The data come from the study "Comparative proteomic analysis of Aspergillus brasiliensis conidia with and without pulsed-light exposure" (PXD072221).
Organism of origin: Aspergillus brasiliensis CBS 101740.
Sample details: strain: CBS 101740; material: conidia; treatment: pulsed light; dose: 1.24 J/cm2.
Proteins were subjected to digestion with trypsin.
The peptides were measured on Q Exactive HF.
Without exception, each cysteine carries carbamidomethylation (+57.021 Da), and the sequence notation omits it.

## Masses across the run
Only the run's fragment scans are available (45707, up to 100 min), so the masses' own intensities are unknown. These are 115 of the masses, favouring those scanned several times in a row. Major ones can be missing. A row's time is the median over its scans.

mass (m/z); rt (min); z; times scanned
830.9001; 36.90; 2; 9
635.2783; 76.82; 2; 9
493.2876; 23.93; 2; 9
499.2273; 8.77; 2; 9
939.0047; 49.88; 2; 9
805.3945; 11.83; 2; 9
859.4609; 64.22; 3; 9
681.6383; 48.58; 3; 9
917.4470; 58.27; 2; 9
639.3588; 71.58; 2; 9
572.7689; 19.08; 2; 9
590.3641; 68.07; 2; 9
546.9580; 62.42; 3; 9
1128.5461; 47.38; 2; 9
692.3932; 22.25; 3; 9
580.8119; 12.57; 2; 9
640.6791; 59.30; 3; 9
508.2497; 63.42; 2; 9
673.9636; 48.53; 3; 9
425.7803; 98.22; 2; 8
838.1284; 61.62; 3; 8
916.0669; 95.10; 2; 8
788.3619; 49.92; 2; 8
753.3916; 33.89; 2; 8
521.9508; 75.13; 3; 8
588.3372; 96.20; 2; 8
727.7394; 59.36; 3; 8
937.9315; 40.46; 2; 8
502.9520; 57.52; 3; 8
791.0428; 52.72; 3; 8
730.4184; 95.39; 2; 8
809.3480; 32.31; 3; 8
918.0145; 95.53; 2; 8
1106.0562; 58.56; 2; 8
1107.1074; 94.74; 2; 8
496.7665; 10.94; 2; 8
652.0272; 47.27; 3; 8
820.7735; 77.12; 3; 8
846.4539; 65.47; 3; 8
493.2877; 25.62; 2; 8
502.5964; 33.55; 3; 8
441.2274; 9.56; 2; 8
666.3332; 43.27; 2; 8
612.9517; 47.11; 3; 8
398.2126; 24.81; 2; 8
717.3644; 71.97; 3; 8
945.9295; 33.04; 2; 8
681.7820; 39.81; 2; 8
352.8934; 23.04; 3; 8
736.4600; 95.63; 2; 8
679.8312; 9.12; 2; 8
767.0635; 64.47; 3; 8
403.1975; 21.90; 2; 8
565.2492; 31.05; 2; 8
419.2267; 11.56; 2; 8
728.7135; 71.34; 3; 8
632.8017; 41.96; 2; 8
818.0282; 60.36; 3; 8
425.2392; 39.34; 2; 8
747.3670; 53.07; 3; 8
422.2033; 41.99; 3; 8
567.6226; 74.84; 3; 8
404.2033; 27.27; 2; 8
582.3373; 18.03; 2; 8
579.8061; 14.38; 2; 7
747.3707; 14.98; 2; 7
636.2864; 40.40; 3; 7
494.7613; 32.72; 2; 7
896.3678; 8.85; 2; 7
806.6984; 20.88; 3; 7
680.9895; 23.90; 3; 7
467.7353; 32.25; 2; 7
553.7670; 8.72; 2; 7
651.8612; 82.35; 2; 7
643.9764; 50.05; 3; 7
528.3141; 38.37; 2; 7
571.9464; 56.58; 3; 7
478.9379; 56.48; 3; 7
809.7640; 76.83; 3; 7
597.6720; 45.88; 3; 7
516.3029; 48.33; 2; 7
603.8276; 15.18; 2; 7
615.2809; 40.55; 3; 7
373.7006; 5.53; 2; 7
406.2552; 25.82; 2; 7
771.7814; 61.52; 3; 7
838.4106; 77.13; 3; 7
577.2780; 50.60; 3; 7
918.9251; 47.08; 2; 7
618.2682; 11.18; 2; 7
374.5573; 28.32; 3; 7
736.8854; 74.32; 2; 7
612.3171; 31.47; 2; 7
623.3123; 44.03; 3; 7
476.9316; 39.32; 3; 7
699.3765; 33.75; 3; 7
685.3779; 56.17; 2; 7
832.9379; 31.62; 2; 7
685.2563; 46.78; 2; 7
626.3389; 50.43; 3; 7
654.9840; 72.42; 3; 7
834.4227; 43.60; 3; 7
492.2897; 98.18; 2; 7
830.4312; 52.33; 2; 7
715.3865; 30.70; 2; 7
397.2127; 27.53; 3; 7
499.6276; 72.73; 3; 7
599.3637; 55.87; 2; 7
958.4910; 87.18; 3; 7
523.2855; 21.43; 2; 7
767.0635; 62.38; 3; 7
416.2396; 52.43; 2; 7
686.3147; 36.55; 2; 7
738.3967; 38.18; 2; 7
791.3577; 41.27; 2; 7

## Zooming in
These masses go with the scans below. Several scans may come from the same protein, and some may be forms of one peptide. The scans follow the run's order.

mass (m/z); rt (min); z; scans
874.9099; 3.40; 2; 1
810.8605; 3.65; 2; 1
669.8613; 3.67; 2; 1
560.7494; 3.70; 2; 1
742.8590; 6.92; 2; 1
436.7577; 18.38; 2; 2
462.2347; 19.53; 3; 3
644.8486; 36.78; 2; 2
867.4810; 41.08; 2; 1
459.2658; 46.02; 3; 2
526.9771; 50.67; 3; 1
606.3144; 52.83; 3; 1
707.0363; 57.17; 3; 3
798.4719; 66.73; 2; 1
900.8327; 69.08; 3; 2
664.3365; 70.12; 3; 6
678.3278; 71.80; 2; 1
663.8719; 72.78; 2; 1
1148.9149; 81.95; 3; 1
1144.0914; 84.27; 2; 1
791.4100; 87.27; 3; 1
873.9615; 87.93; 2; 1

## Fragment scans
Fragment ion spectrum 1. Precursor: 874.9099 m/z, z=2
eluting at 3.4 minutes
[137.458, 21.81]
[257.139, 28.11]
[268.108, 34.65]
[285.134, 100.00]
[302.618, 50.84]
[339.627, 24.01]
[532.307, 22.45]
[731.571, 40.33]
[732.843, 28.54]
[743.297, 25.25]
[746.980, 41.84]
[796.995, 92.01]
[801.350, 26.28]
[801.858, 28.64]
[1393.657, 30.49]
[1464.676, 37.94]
Candidates, best first:
- FHAEEEGSSKDAEGKK (0.90)
Source protein: Phosphoglycerate kinase (ASPBRDRAFT_121608, A0A1L9UQT3)
Peak identities:
- 257.14: a2
- 285.13: b2
- 532.31: y5
- 732.84: y14^2+
- 743.30: b6
- 801.86: b15^2+
- 1464.68: y14

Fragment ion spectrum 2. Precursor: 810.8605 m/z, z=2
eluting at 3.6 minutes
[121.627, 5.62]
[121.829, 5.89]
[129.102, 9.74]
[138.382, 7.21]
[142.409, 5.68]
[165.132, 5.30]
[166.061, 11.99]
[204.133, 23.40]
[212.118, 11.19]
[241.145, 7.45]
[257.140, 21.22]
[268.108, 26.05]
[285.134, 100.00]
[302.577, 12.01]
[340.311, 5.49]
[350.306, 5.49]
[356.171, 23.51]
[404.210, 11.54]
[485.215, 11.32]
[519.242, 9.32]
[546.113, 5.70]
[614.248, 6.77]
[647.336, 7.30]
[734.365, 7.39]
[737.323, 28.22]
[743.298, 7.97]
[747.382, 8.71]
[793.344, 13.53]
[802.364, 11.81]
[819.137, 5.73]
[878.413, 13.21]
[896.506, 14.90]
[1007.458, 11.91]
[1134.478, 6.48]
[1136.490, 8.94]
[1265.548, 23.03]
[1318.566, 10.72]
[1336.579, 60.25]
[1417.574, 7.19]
Compared with scan 1, this peptide measures about 128.10 Da lighter. Shared peaks include scan 1's b2 and b6. Moved by the same mass: scan 1's y5 to 404.21 (y4 here), y14 to 1336.58 (y13 here).
Candidates, best first:
- FHAEEEGSSKDAEGK (0.99)
Source protein: Phosphoglycerate kinase (ASPBRDRAFT_121608, A0A1L9UQT3)
Peak identities:
- 129.10: y1-H2O
- 204.13: y2
- 257.14: a2
- 285.13: b2
- 356.17: b3
- 404.21: y4
- 485.22: b4
- 519.24: y5
- 614.25: b5
- 647.34: y6
- 734.37: y7
- 737.32: y14^2+
- 743.30: b6
- 878.41: y9
- 1007.46: y10
- 1136.49: y11
- 1265.55: y12
- 1318.57: y13-H2O
- 1336.58: y13
- 1417.57: b13

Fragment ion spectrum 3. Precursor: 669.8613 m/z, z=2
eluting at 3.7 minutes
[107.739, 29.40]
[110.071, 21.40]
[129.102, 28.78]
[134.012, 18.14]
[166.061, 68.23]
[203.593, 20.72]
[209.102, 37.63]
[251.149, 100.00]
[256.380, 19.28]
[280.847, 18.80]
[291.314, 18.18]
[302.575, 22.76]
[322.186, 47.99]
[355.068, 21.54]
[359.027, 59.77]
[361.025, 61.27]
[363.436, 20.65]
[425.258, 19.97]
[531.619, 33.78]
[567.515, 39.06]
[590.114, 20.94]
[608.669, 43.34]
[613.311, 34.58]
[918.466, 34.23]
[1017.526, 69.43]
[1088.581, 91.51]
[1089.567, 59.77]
Candidates, best first:
- IHAVASREEAQK (0.85)
- anything else (0.15)
Source protein: NAD-dependent epimerase/dehydratase domain-containing protein (ASPBRDRAFT_39549, A0A1L9US23)
Peak identities:
- 110.07: imm(H)
- 129.10: y1-H2O
- 251.15: b2
- 322.19: b3
- 613.31: y11^2+
- 918.47: y8
- 1017.53: y9
- 1088.58: y10

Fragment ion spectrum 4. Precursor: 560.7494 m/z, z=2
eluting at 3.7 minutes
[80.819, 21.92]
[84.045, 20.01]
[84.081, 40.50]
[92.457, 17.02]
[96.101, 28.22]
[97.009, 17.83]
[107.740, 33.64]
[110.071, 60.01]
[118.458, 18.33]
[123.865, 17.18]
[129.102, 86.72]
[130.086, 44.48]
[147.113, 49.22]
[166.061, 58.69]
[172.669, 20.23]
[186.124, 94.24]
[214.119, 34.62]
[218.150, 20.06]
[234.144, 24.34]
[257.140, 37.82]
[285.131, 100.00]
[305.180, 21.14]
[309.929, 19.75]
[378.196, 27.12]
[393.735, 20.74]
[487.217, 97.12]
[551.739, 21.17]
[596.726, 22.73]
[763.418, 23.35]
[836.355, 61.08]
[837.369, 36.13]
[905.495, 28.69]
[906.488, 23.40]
Relative to scan 2, this peptide measures about 500.22 Da lighter. Recurring here: scan 2's b2. Shifted by that mass, divided by the ion's charge: scan 2's y6 to 147.11 (y1 here), y7 to 234.14 (y2 here), y9 to 378.20 (y4 here), y13 to 836.36 (y8 here), y14^2+ to 487.22 (y9^2+ here).
Candidates, best first:
- FHAEEEGSSK (0.99)
Source protein: Phosphoglycerate kinase (ASPBRDRAFT_121608, A0A1L9UQT3)
Peak identities:
- 84.05: imm(E-H2O)
- 84.08: imm(K-NH3)
- 110.07: imm(H)
- 129.10: y1-H2O
- 130.09: y1-NH3
- 147.11: y1
- 234.14: y2
- 257.14: a2
- 285.13: b2
- 378.20: y4
- 487.22: y9^2+
- 551.74: precursor-H2O^2+
- 836.36: y8

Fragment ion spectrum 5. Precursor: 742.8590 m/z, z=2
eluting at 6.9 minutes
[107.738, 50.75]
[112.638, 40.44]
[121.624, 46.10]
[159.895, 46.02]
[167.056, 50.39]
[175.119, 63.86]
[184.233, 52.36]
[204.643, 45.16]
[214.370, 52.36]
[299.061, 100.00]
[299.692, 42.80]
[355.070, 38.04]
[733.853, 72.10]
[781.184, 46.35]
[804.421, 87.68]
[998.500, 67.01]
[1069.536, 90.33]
Candidates, best first:
- EASQAGHSTVQVDR (0.90)
Source protein: NAD-dependent epimerase/dehydratase domain-containing protein (ASPBRDRAFT_39549, A0A1L9US23)
Peak identities:
- 175.12: y1
- 733.85: precursor-H2O^2+
- 804.42: y7
- 998.50: y9
- 1069.54: y10

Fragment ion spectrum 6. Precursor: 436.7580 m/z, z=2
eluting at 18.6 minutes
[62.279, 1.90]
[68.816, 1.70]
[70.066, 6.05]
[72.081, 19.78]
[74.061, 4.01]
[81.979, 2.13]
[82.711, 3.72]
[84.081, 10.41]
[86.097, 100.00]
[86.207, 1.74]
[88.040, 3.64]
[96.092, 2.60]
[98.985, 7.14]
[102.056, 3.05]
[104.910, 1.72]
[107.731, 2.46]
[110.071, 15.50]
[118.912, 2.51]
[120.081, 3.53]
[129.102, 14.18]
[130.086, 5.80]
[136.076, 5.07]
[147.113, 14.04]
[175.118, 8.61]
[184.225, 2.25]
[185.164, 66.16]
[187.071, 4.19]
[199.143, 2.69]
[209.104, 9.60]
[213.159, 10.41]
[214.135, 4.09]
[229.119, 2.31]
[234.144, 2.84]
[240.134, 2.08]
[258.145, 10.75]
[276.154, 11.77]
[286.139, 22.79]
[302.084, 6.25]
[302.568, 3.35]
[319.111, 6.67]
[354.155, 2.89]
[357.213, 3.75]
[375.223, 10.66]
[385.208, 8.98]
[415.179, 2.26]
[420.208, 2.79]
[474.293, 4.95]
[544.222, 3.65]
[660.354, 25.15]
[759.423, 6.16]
Candidates, best first:
- IVGEVVEK (0.99)
Source protein: Phosphoglycerate kinase (ASPBRDRAFT_121608, A0A1L9UQT3)
Peak identities:
- 72.08: imm(V)
- 84.08: imm(K-NH3)
- 86.10: imm(L/I)
- 102.06: imm(E)
- 129.10: y1-H2O
- 130.09: y1-NH3
- 147.11: y1
- 185.16: a2
- 187.07: int(GE)
- 199.14: int(VV)
- 213.16: b2
- 229.12: int(EV)
- 258.15: y2-H2O
- 276.15: y2
- 286.14: int(VGE)
- 357.21: y3-H2O
- 375.22: y3
- 385.21: int(VGEV)
- 474.29: y4
- 660.35: y6
- 759.42: y7

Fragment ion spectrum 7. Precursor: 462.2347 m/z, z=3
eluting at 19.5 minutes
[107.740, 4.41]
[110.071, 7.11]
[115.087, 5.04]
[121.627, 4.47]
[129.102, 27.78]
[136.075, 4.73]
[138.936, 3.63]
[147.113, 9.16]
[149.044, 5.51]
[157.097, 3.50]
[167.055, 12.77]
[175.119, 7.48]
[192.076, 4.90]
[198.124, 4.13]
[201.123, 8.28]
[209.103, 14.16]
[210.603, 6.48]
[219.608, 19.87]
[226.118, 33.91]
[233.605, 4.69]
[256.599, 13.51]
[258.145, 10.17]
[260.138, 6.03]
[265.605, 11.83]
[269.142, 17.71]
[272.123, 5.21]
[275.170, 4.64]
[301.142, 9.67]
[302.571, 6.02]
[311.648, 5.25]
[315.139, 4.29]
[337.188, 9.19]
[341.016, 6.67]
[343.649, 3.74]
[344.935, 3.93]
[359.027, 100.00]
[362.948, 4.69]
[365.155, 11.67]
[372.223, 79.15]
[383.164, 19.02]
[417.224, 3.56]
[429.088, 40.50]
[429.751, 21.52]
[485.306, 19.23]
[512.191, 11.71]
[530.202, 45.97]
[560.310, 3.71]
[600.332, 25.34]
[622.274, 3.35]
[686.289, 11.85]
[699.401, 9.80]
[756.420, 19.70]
Candidates, best first:
- AHSSM[Oxidation]VGVDLPQK (0.99)
Source protein: Phosphoglycerate kinase (ASPBRDRAFT_121608, A0A1L9UQT3)
Peak identities:
- 110.07: imm(H)
- 129.10: y1-H2O
- 147.11: y1
- 157.10: int(VG)
- 198.12: int(PQ-CO)
- 209.10: b2
- 226.12: int(PQ)
- 256.60: b5-H2O^2+
- 258.15: y2-NH3
- 265.61: b5^2+
- 272.12: int(GVD)
- 275.17: y2
- 315.14: b6^2+
- 343.65: b7^2+
- 365.16: b4-H2O
- 372.22: y3
- 383.16: b4
- 485.31: y4
- 512.19: b5-H2O
- 530.20: b5
- 600.33: y5
- 686.29: b7
- 699.40: y6
- 756.42: y7

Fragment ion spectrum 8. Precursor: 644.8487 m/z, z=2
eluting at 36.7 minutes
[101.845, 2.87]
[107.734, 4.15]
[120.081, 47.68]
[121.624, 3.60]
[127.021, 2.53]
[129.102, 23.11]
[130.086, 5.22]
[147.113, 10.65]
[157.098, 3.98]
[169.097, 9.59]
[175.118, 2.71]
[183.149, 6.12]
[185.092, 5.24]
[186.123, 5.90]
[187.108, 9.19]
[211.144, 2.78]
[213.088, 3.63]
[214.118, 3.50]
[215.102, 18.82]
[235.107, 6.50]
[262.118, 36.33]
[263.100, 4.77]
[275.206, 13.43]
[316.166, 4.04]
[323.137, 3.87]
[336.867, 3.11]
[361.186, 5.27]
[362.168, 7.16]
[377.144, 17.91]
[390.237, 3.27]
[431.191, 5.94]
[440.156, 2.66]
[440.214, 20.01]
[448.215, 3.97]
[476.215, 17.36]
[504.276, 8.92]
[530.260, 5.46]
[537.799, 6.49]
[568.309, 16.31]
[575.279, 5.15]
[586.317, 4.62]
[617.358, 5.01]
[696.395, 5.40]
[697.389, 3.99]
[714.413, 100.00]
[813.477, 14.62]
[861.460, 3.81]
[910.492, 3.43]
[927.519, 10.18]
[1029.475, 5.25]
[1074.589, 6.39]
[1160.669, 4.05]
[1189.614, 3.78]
Candidates, best first:
- VDFNVPLNDKK (0.99)
Source protein: Phosphoglycerate kinase (ASPBRDRAFT_121608, A0A1L9UQT3)
Peak identities:
- 120.08: imm(F)
- 129.10: y1-H2O
- 130.09: y1-NH3
- 147.11: y1
- 183.15: int(PL-CO)
- 186.12: int(NV-CO)
- 187.11: a2
- 211.14: int(PL)
- 214.12: int(NV)
- 215.10: b2
- 235.11: int(DF-CO)
- 262.12: int(FN)
- 263.10: int(DF)
- 275.21: y2
- 361.19: int(FNV)
- 362.17: b3
- 377.14: int(DFN)
- 390.24: y3
- 440.21: int(PLND)
- 448.22: a4
- 476.22: b4
- 504.28: y4
- 537.80: y9^2+
- 568.31: int(PLNDK)
- 575.28: b5
- 617.36: y5
- 696.40: y6-H2O
- 697.39: y6-NH3
- 714.41: y6
- 813.48: y7
- 910.49: y8-NH3
- 927.52: y8
- 1074.59: y9
- 1189.61: y10

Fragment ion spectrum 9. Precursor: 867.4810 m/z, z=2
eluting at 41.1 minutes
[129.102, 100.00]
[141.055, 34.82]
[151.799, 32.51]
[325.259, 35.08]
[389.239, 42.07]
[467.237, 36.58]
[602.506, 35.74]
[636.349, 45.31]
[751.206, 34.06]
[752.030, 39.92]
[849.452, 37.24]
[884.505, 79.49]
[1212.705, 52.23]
Candidates, best first:
- NDKYSLKPVVAELEK isolated at M+1 (0.60)
- anything else (0.40)
Source protein: Phosphoglycerate kinase (ASPBRDRAFT_121608, A0A1L9UQT3), if the peptide is right
Peak identities:
- 129.10: y1-H2O
- 389.24: y3
- 849.45: b7
- 884.51: y8
- 1212.71: y11

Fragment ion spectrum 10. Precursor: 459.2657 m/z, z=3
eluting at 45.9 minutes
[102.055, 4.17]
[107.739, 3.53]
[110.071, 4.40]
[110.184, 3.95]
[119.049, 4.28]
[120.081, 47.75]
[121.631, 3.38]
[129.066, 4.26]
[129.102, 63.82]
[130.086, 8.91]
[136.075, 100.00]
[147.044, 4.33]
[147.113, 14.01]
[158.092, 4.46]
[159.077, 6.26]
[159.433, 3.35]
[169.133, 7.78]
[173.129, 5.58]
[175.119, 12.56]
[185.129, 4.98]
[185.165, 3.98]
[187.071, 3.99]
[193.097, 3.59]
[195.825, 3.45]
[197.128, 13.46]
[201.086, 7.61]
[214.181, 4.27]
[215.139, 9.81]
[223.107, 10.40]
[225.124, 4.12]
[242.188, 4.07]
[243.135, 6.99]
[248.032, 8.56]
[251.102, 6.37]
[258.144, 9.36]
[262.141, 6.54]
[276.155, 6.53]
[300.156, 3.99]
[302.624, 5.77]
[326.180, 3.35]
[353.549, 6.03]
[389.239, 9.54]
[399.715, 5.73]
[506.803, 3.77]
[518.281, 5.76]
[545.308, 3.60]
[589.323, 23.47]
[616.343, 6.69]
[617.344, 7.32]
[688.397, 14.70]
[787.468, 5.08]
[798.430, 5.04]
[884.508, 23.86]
Candidates, best first:
- YSLKPVVAELEK (0.99)
Source protein: Phosphoglycerate kinase (ASPBRDRAFT_121608, A0A1L9UQT3)
Peak identities:
- 102.06: imm(E)
- 129.10: y1-H2O
- 130.09: y1-NH3
- 136.08: imm(Y)
- 147.11: y1
- 169.13: int(PV-CO)
- 197.13: int(PV)
- 201.09: int(AE)
- 215.14: int(EL-CO)
- 223.11: a2
- 225.12: int(EL-H2O)
- 242.19: int(LK)
- 243.14: int(EL)
- 251.10: b2
- 258.14: y2-H2O
- 276.16: y2
- 300.16: int(VAE)
- 389.24: y3
- 506.80: y9^2+
- 518.28: y4
- 589.32: y5
- 688.40: b6
- 787.47: b7
- 884.51: y8

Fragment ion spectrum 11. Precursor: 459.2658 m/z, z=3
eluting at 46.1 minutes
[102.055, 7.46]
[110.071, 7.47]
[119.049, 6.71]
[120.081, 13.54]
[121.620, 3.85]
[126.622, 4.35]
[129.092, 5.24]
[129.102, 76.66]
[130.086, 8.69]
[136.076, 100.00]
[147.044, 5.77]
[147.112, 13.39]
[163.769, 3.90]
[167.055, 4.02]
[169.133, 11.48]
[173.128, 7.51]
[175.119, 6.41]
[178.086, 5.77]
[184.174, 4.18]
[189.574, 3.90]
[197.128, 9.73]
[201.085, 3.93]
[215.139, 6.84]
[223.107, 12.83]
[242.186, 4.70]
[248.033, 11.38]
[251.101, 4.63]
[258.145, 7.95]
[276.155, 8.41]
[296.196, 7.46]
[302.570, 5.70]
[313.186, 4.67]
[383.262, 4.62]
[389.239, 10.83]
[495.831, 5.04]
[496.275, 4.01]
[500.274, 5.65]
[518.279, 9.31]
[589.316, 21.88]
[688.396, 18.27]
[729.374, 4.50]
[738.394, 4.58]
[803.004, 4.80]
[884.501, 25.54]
Same precursor as scan 10 and at about the same time. Shared peaks include that scan's b2, b6, y1, y2, y3, y4, y5 and y8.
Candidates, best first:
- YSLKPVVAELEK (0.99)
Source protein: Phosphoglycerate kinase (ASPBRDRAFT_121608, A0A1L9UQT3)
Peak identities:
- 102.06: imm(E)
- 129.10: y1-H2O
- 130.09: y1-NH3
- 136.08: imm(Y)
- 147.11: y1
- 169.13: int(PV-CO)
- 197.13: int(PV)
- 201.09: int(AE)
- 223.11: a2
- 242.19: int(LK)
- 251.10: b2
- 258.15: y2-H2O
- 276.16: y2
- 296.20: int(PVV)
- 389.24: y3
- 496.28: int(PVVAE)
- 500.27: y4-H2O
- 518.28: y4
- 589.32: y5
- 688.40: b6
- 884.50: y8

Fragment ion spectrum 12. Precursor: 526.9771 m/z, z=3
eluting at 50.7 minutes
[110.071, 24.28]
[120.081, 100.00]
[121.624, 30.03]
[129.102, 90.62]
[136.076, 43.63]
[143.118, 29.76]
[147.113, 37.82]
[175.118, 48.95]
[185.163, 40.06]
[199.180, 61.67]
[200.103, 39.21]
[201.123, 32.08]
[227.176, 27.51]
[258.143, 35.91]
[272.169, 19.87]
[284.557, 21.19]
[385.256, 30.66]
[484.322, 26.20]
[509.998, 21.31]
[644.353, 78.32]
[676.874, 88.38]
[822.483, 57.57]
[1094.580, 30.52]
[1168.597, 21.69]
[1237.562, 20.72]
Candidates, best first:
- LLVRPNEICVIPR (0.99)
Source protein: homogentisate 1,2-dioxygenase (ASPBRDRAFT_114442, A0A1L9V129)
Peak identities:
- 175.12: y1
- 199.18: a2
- 227.18: b2
- 272.17: y2
- 385.26: y3
- 484.32: y4
- 644.35: y5
- 676.87: y11^2+
- 822.48: b7

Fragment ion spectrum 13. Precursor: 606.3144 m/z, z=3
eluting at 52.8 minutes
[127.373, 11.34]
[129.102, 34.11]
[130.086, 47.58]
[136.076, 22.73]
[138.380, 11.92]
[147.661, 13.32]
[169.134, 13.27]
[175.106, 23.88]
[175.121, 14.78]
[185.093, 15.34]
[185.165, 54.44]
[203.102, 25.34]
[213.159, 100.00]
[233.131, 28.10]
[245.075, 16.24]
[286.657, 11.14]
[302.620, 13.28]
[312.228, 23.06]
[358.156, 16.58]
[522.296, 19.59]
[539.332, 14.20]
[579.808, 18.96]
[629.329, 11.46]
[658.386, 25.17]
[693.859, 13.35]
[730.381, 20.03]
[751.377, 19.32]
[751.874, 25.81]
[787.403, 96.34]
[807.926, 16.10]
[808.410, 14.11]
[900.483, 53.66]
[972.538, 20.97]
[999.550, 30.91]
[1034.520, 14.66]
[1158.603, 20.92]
Candidates, best first:
- TTLDEVDAADKLEQIR (0.99)
Source protein: Probable Xaa-Pro aminopeptidase P (ASPBRDRAFT_57915, A0A1L9UA78)
Peak identities:
- 175.11: a2
- 175.12: y1
- 185.09: b2-H2O
- 203.10: b2
- 522.30: y9^2+
- 579.81: y10^2+
- 658.39: y5
- 693.86: y12^2+
- 751.38: y13^2+
- 751.87: y13^2+ M+1
- 807.93: y14^2+
- 972.54: y8
- 1158.60: y10

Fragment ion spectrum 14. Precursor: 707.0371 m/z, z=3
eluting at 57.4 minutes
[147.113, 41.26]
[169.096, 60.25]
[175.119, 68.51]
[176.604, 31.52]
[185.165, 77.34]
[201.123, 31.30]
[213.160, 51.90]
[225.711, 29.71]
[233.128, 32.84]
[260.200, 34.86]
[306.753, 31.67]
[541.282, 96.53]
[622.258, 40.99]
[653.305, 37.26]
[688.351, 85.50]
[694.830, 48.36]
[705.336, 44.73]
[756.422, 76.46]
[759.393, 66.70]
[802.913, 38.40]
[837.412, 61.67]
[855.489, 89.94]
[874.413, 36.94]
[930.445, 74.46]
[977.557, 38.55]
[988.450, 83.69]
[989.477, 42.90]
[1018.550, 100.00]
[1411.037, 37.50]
Candidates, best first:
- KGLTALGDVYINDAFGTAHR (0.90)
Source protein: Phosphoglycerate kinase (ASPBRDRAFT_121608, A0A1L9UQT3)
Peak identities:
- 169.10: b2-NH3
- 175.12: y1
- 541.28: y5
- 688.35: y6
- 756.42: b8
- 759.39: y7
- 855.49: b9
- 874.41: y8
- 988.45: y9
- 1018.55: b10

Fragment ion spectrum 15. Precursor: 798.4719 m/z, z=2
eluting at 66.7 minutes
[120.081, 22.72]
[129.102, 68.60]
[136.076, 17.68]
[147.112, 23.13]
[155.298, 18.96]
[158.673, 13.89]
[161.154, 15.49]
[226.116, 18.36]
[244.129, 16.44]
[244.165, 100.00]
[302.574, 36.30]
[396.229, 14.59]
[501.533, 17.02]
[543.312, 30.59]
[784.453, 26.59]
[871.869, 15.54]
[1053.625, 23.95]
Candidates, best first:
- VSDKIQLIDNLLPK (0.90)
Source protein: Phosphoglycerate kinase (ASPBRDRAFT_121608, A0A1L9UQT3)
Peak identities:
- 129.10: y1-H2O
- 147.11: y1
- 244.13: int(DK)
- 244.17: y2
- 543.31: b5
- 784.45: b7
- 1053.63: y9

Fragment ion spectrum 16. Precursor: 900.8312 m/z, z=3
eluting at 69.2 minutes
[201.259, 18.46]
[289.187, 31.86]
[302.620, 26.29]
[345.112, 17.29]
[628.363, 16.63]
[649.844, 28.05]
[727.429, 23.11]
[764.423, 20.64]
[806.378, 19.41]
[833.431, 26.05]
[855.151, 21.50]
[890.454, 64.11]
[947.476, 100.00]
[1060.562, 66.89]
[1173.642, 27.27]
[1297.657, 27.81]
Candidates, best first:
- KTLDAVVSAAQSGSIVIIGGGDTATVAAK (0.90)
Source protein: Phosphoglycerate kinase (ASPBRDRAFT_121608, A0A1L9UQT3)
Peak identities:
- 289.19: y3
- 628.36: b6
- 727.43: b7
- 764.42: b16^2+
- 833.43: y9
- 890.45: y10
- 947.48: y11
- 1060.56: y12
- 1173.64: y13
- 1297.66: b14-H2O

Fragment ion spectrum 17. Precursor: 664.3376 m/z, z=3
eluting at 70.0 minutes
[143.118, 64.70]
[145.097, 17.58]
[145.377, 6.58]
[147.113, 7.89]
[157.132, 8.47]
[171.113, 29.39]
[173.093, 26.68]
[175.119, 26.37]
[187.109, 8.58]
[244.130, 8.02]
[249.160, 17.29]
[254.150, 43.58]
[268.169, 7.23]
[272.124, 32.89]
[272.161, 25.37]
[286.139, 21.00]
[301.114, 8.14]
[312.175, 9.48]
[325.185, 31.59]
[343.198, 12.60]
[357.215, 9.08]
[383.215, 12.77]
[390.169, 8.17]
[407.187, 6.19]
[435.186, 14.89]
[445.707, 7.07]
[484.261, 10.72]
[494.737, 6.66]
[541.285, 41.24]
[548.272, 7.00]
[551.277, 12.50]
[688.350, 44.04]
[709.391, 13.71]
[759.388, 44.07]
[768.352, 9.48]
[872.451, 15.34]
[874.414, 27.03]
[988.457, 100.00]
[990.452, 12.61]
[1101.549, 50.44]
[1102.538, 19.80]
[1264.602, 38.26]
Relative to scan 14, this peptide measures about 128.10 Da lighter. Recurring here: scan 14's y1, y5, y6, y7, y8 and y9.
Candidates, best first:
- GLTALGDVYINDAFGTAHR (0.99)
Source protein: Phosphoglycerate kinase (ASPBRDRAFT_121608, A0A1L9UQT3)
Peak identities:
- 143.12: a2
- 145.10: int(TA-CO)
- 171.11: b2
- 173.09: int(TA)
- 175.12: y1
- 254.15: b3-H2O
- 272.12: int(GDV)
- 272.16: b3
- 286.14: int(LGD)
- 301.11: int(NDA)
- 312.18: y2
- 325.19: b4-H2O
- 343.20: b4
- 383.22: y3
- 435.19: int(GDVY)
- 484.26: y4
- 494.74: y9^2+
- 541.29: y5
- 551.28: y10^2+
- 688.35: y6
- 709.39: b8-H2O
- 759.39: y7
- 768.35: y14^2+
- 872.45: b9-H2O
- 874.41: y8
- 988.46: y9
- 1101.55: y10
- 1264.60: y11

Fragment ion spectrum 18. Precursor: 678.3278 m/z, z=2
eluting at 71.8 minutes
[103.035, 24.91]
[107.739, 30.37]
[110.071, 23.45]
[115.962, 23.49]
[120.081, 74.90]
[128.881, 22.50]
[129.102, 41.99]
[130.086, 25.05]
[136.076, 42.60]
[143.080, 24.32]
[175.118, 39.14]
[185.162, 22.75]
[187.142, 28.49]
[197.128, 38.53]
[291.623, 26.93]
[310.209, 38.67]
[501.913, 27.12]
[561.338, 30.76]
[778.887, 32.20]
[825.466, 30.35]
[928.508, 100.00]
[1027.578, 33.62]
Candidates, best first: unknown

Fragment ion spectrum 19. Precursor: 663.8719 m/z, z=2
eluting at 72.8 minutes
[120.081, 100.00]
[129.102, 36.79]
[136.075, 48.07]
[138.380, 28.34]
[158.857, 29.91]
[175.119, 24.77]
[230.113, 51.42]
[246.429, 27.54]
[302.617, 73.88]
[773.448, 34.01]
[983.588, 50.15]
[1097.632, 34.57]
Candidates, best first:
- TQNPLVDLIASR (0.90)
Source protein: ATP phosphoribosyltransferase (ASPBRDRAFT_200732, A0A1L9U4X9)
Peak identities:
- 175.12: y1
- 230.11: b2
- 773.45: y7
- 983.59: y9
- 1097.63: y10

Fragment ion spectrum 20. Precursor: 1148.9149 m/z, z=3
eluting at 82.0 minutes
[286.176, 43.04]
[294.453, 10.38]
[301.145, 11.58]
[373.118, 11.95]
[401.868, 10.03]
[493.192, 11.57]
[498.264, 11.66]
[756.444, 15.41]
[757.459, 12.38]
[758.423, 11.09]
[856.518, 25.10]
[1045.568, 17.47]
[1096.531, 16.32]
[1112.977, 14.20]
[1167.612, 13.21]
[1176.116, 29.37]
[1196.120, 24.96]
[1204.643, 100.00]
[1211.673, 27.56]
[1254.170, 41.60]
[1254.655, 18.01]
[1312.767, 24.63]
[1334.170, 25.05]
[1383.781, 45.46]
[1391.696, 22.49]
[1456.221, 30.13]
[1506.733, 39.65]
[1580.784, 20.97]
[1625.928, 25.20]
Candidates, best first:
- SVVFTEDCVGPEAEEAVNKATGGQIVLLENLR (0.90)
Source protein: Phosphoglycerate kinase (ASPBRDRAFT_121608, A0A1L9UQT3)
Peak identities:
- 286.18: b3
- 493.19: int(FTED)
- 756.44: y14^2+
- 757.46: y6
- 856.52: y7
- 1167.61: y22-NH3^2+
- 1176.12: y22^2+
- 1196.12: y23-NH3^2+
- 1204.64: y23^2+
- 1254.17: y24^2+
- 1312.77: y12
- 1334.17: y25^2+
- 1383.78: y13
- 1391.70: y26^2+
- 1456.22: y27^2+
- 1506.73: y28^2+
- 1625.93: y15

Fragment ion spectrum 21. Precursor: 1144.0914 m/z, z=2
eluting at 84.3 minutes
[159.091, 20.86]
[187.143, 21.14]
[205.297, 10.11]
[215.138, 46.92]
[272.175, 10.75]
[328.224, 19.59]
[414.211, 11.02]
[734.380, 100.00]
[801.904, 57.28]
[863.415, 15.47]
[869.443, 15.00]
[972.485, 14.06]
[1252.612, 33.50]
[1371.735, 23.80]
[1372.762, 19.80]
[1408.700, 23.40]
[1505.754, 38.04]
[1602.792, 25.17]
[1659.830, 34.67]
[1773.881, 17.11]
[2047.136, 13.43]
Candidates, best first:
- TILWNGPPGVFELEPFANGTK (0.99)
Source protein: Phosphoglycerate kinase (ASPBRDRAFT_121608, A0A1L9UQT3)
Peak identities:
- 159.09: imm(W)
- 187.14: a2
- 215.14: b2
- 328.22: b3
- 414.21: int(LWN)
- 734.38: y7
- 801.90: y15^2+
- 863.42: y8
- 1252.61: y11
- 1408.70: y13
- 1505.75: y14
- 1602.79: y15
- 1659.83: y16
- 1773.88: y17

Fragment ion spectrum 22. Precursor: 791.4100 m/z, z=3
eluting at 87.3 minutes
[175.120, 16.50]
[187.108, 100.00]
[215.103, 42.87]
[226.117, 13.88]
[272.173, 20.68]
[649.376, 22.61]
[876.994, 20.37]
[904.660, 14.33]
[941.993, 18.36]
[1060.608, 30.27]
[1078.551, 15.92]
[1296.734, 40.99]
Candidates, best first:
- DVSDAEASQAVHVLQLFLSSPR isolated at M+3 (0.85)
- anything else (0.15)
Source protein: Coatomer subunit gamma (ASPBRDRAFT_54474, A0A1L9ULW1)
Peak identities:
- 175.12: y1
- 187.11: a2
- 215.10: b2
- 272.17: y2
- 876.99: y16^2+
- 1060.61: y9
- 1296.73: y11

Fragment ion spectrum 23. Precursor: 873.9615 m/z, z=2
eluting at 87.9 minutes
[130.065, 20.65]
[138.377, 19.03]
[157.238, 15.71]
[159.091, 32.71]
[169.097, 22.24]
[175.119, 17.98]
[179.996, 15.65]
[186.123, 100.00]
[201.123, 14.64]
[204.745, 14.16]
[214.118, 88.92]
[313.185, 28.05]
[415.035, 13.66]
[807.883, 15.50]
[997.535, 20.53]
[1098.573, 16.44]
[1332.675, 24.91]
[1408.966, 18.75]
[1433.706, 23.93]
Candidates, best first:
- NVVTSFTALTEAFFAK isolated at M+1 (0.90)
Source protein: ATP phosphoribosyltransferase (ASPBRDRAFT_200732, A0A1L9U4X9)
Peak identities:
- 186.12: a2
- 201.12: y2-NH3
- 214.12: b2
- 313.19: b3
- 997.54: y9
- 1098.57: y10
- 1332.68: y12
- 1433.71: y13

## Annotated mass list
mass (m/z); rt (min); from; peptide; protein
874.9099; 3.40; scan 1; FHAEEEGSSKDAEGKK; Phosphoglycerate kinase (A0A1L9UQT3)
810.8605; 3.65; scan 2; FHAEEEGSSKDAEGK; Phosphoglycerate kinase (A0A1L9UQT3)
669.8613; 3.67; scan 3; IHAVASREEAQK; NAD-dependent epimerase/dehydratase domain-containing protein (A0A1L9US23)
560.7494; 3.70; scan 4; FHAEEEGSSK; Phosphoglycerate kinase (A0A1L9UQT3)
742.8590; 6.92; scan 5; EASQAGHSTVQVDR; NAD-dependent epimerase/dehydratase domain-containing protein (A0A1L9US23)
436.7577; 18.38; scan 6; IVGEVVEK; Phosphoglycerate kinase (A0A1L9UQT3)
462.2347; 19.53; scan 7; AHSSM[Oxidation]VGVDLPQK; Phosphoglycerate kinase (A0A1L9UQT3)
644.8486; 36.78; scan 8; VDFNVPLNDKK; Phosphoglycerate kinase (A0A1L9UQT3)
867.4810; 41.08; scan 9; NDKYSLKPVVAELEK isolated at M+1 (uncertain); Phosphoglycerate kinase (A0A1L9UQT3), if the peptide is right
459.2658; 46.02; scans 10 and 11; YSLKPVVAELEK; Phosphoglycerate kinase (A0A1L9UQT3)
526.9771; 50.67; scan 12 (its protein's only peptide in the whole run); LLVRPNEICVIPR; homogentisate 1,2-dioxygenase (A0A1L9V129) (rests on one peptide)
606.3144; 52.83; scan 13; TTLDEVDAADKLEQIR; Probable Xaa-Pro aminopeptidase P (A0A1L9UA78)
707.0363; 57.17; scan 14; KGLTALGDVYINDAFGTAHR; Phosphoglycerate kinase (A0A1L9UQT3)
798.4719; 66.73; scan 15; VSDKIQLIDNLLPK; Phosphoglycerate kinase (A0A1L9UQT3)
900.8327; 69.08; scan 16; KTLDAVVSAAQSGSIVIIGGGDTATVAAK; Phosphoglycerate kinase (A0A1L9UQT3)
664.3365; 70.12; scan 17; GLTALGDVYINDAFGTAHR; Phosphoglycerate kinase (A0A1L9UQT3)
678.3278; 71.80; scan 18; unlabelled; -
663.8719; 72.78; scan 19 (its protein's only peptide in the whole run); TQNPLVDLIASR; ATP phosphoribosyltransferase (A0A1L9U4X9) (rests on one peptide)
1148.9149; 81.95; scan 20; SVVFTEDCVGPEAEEAVNKATGGQIVLLENLR; Phosphoglycerate kinase (A0A1L9UQT3)
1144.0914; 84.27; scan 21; TILWNGPPGVFELEPFANGTK; Phosphoglycerate kinase (A0A1L9UQT3)
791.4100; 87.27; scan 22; DVSDAEASQAVHVLQLFLSSPR isolated at M+3; Coatomer subunit gamma (A0A1L9ULW1)
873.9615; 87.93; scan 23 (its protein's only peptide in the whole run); NVVTSFTALTEAFFAK isolated at M+1; ATP phosphoribosyltransferase (A0A1L9U4X9) (rests on one peptide)

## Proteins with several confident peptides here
- Scans 1, 2, 4, 6, 7, 8, 10, 11, 14, 15, 16, 17, 20 and 21: 13 peptides of Phosphoglycerate kinase (ASPBRDRAFT_121608, A0A1L9UQT3). These scans cover residues 23-33, 76-87, 92-139, 152-184, 217-230, 265-272 and 333-382 of its 417 residues. Scan 9 may belong here too.
- Scans 3 and 5: 2 peptides of NAD-dependent epimerase/dehydratase domain-containing protein (ASPBRDRAFT_39549, A0A1L9US23). These scans cover residues 63-76 and 216-227 of its 322 residues.
- Scans 19 and 23: 2 peptides of ATP phosphoribosyltransferase (ASPBRDRAFT_200732, A0A1L9U4X9). These scans cover residues 141-156 and 225-236 of its 319 residues.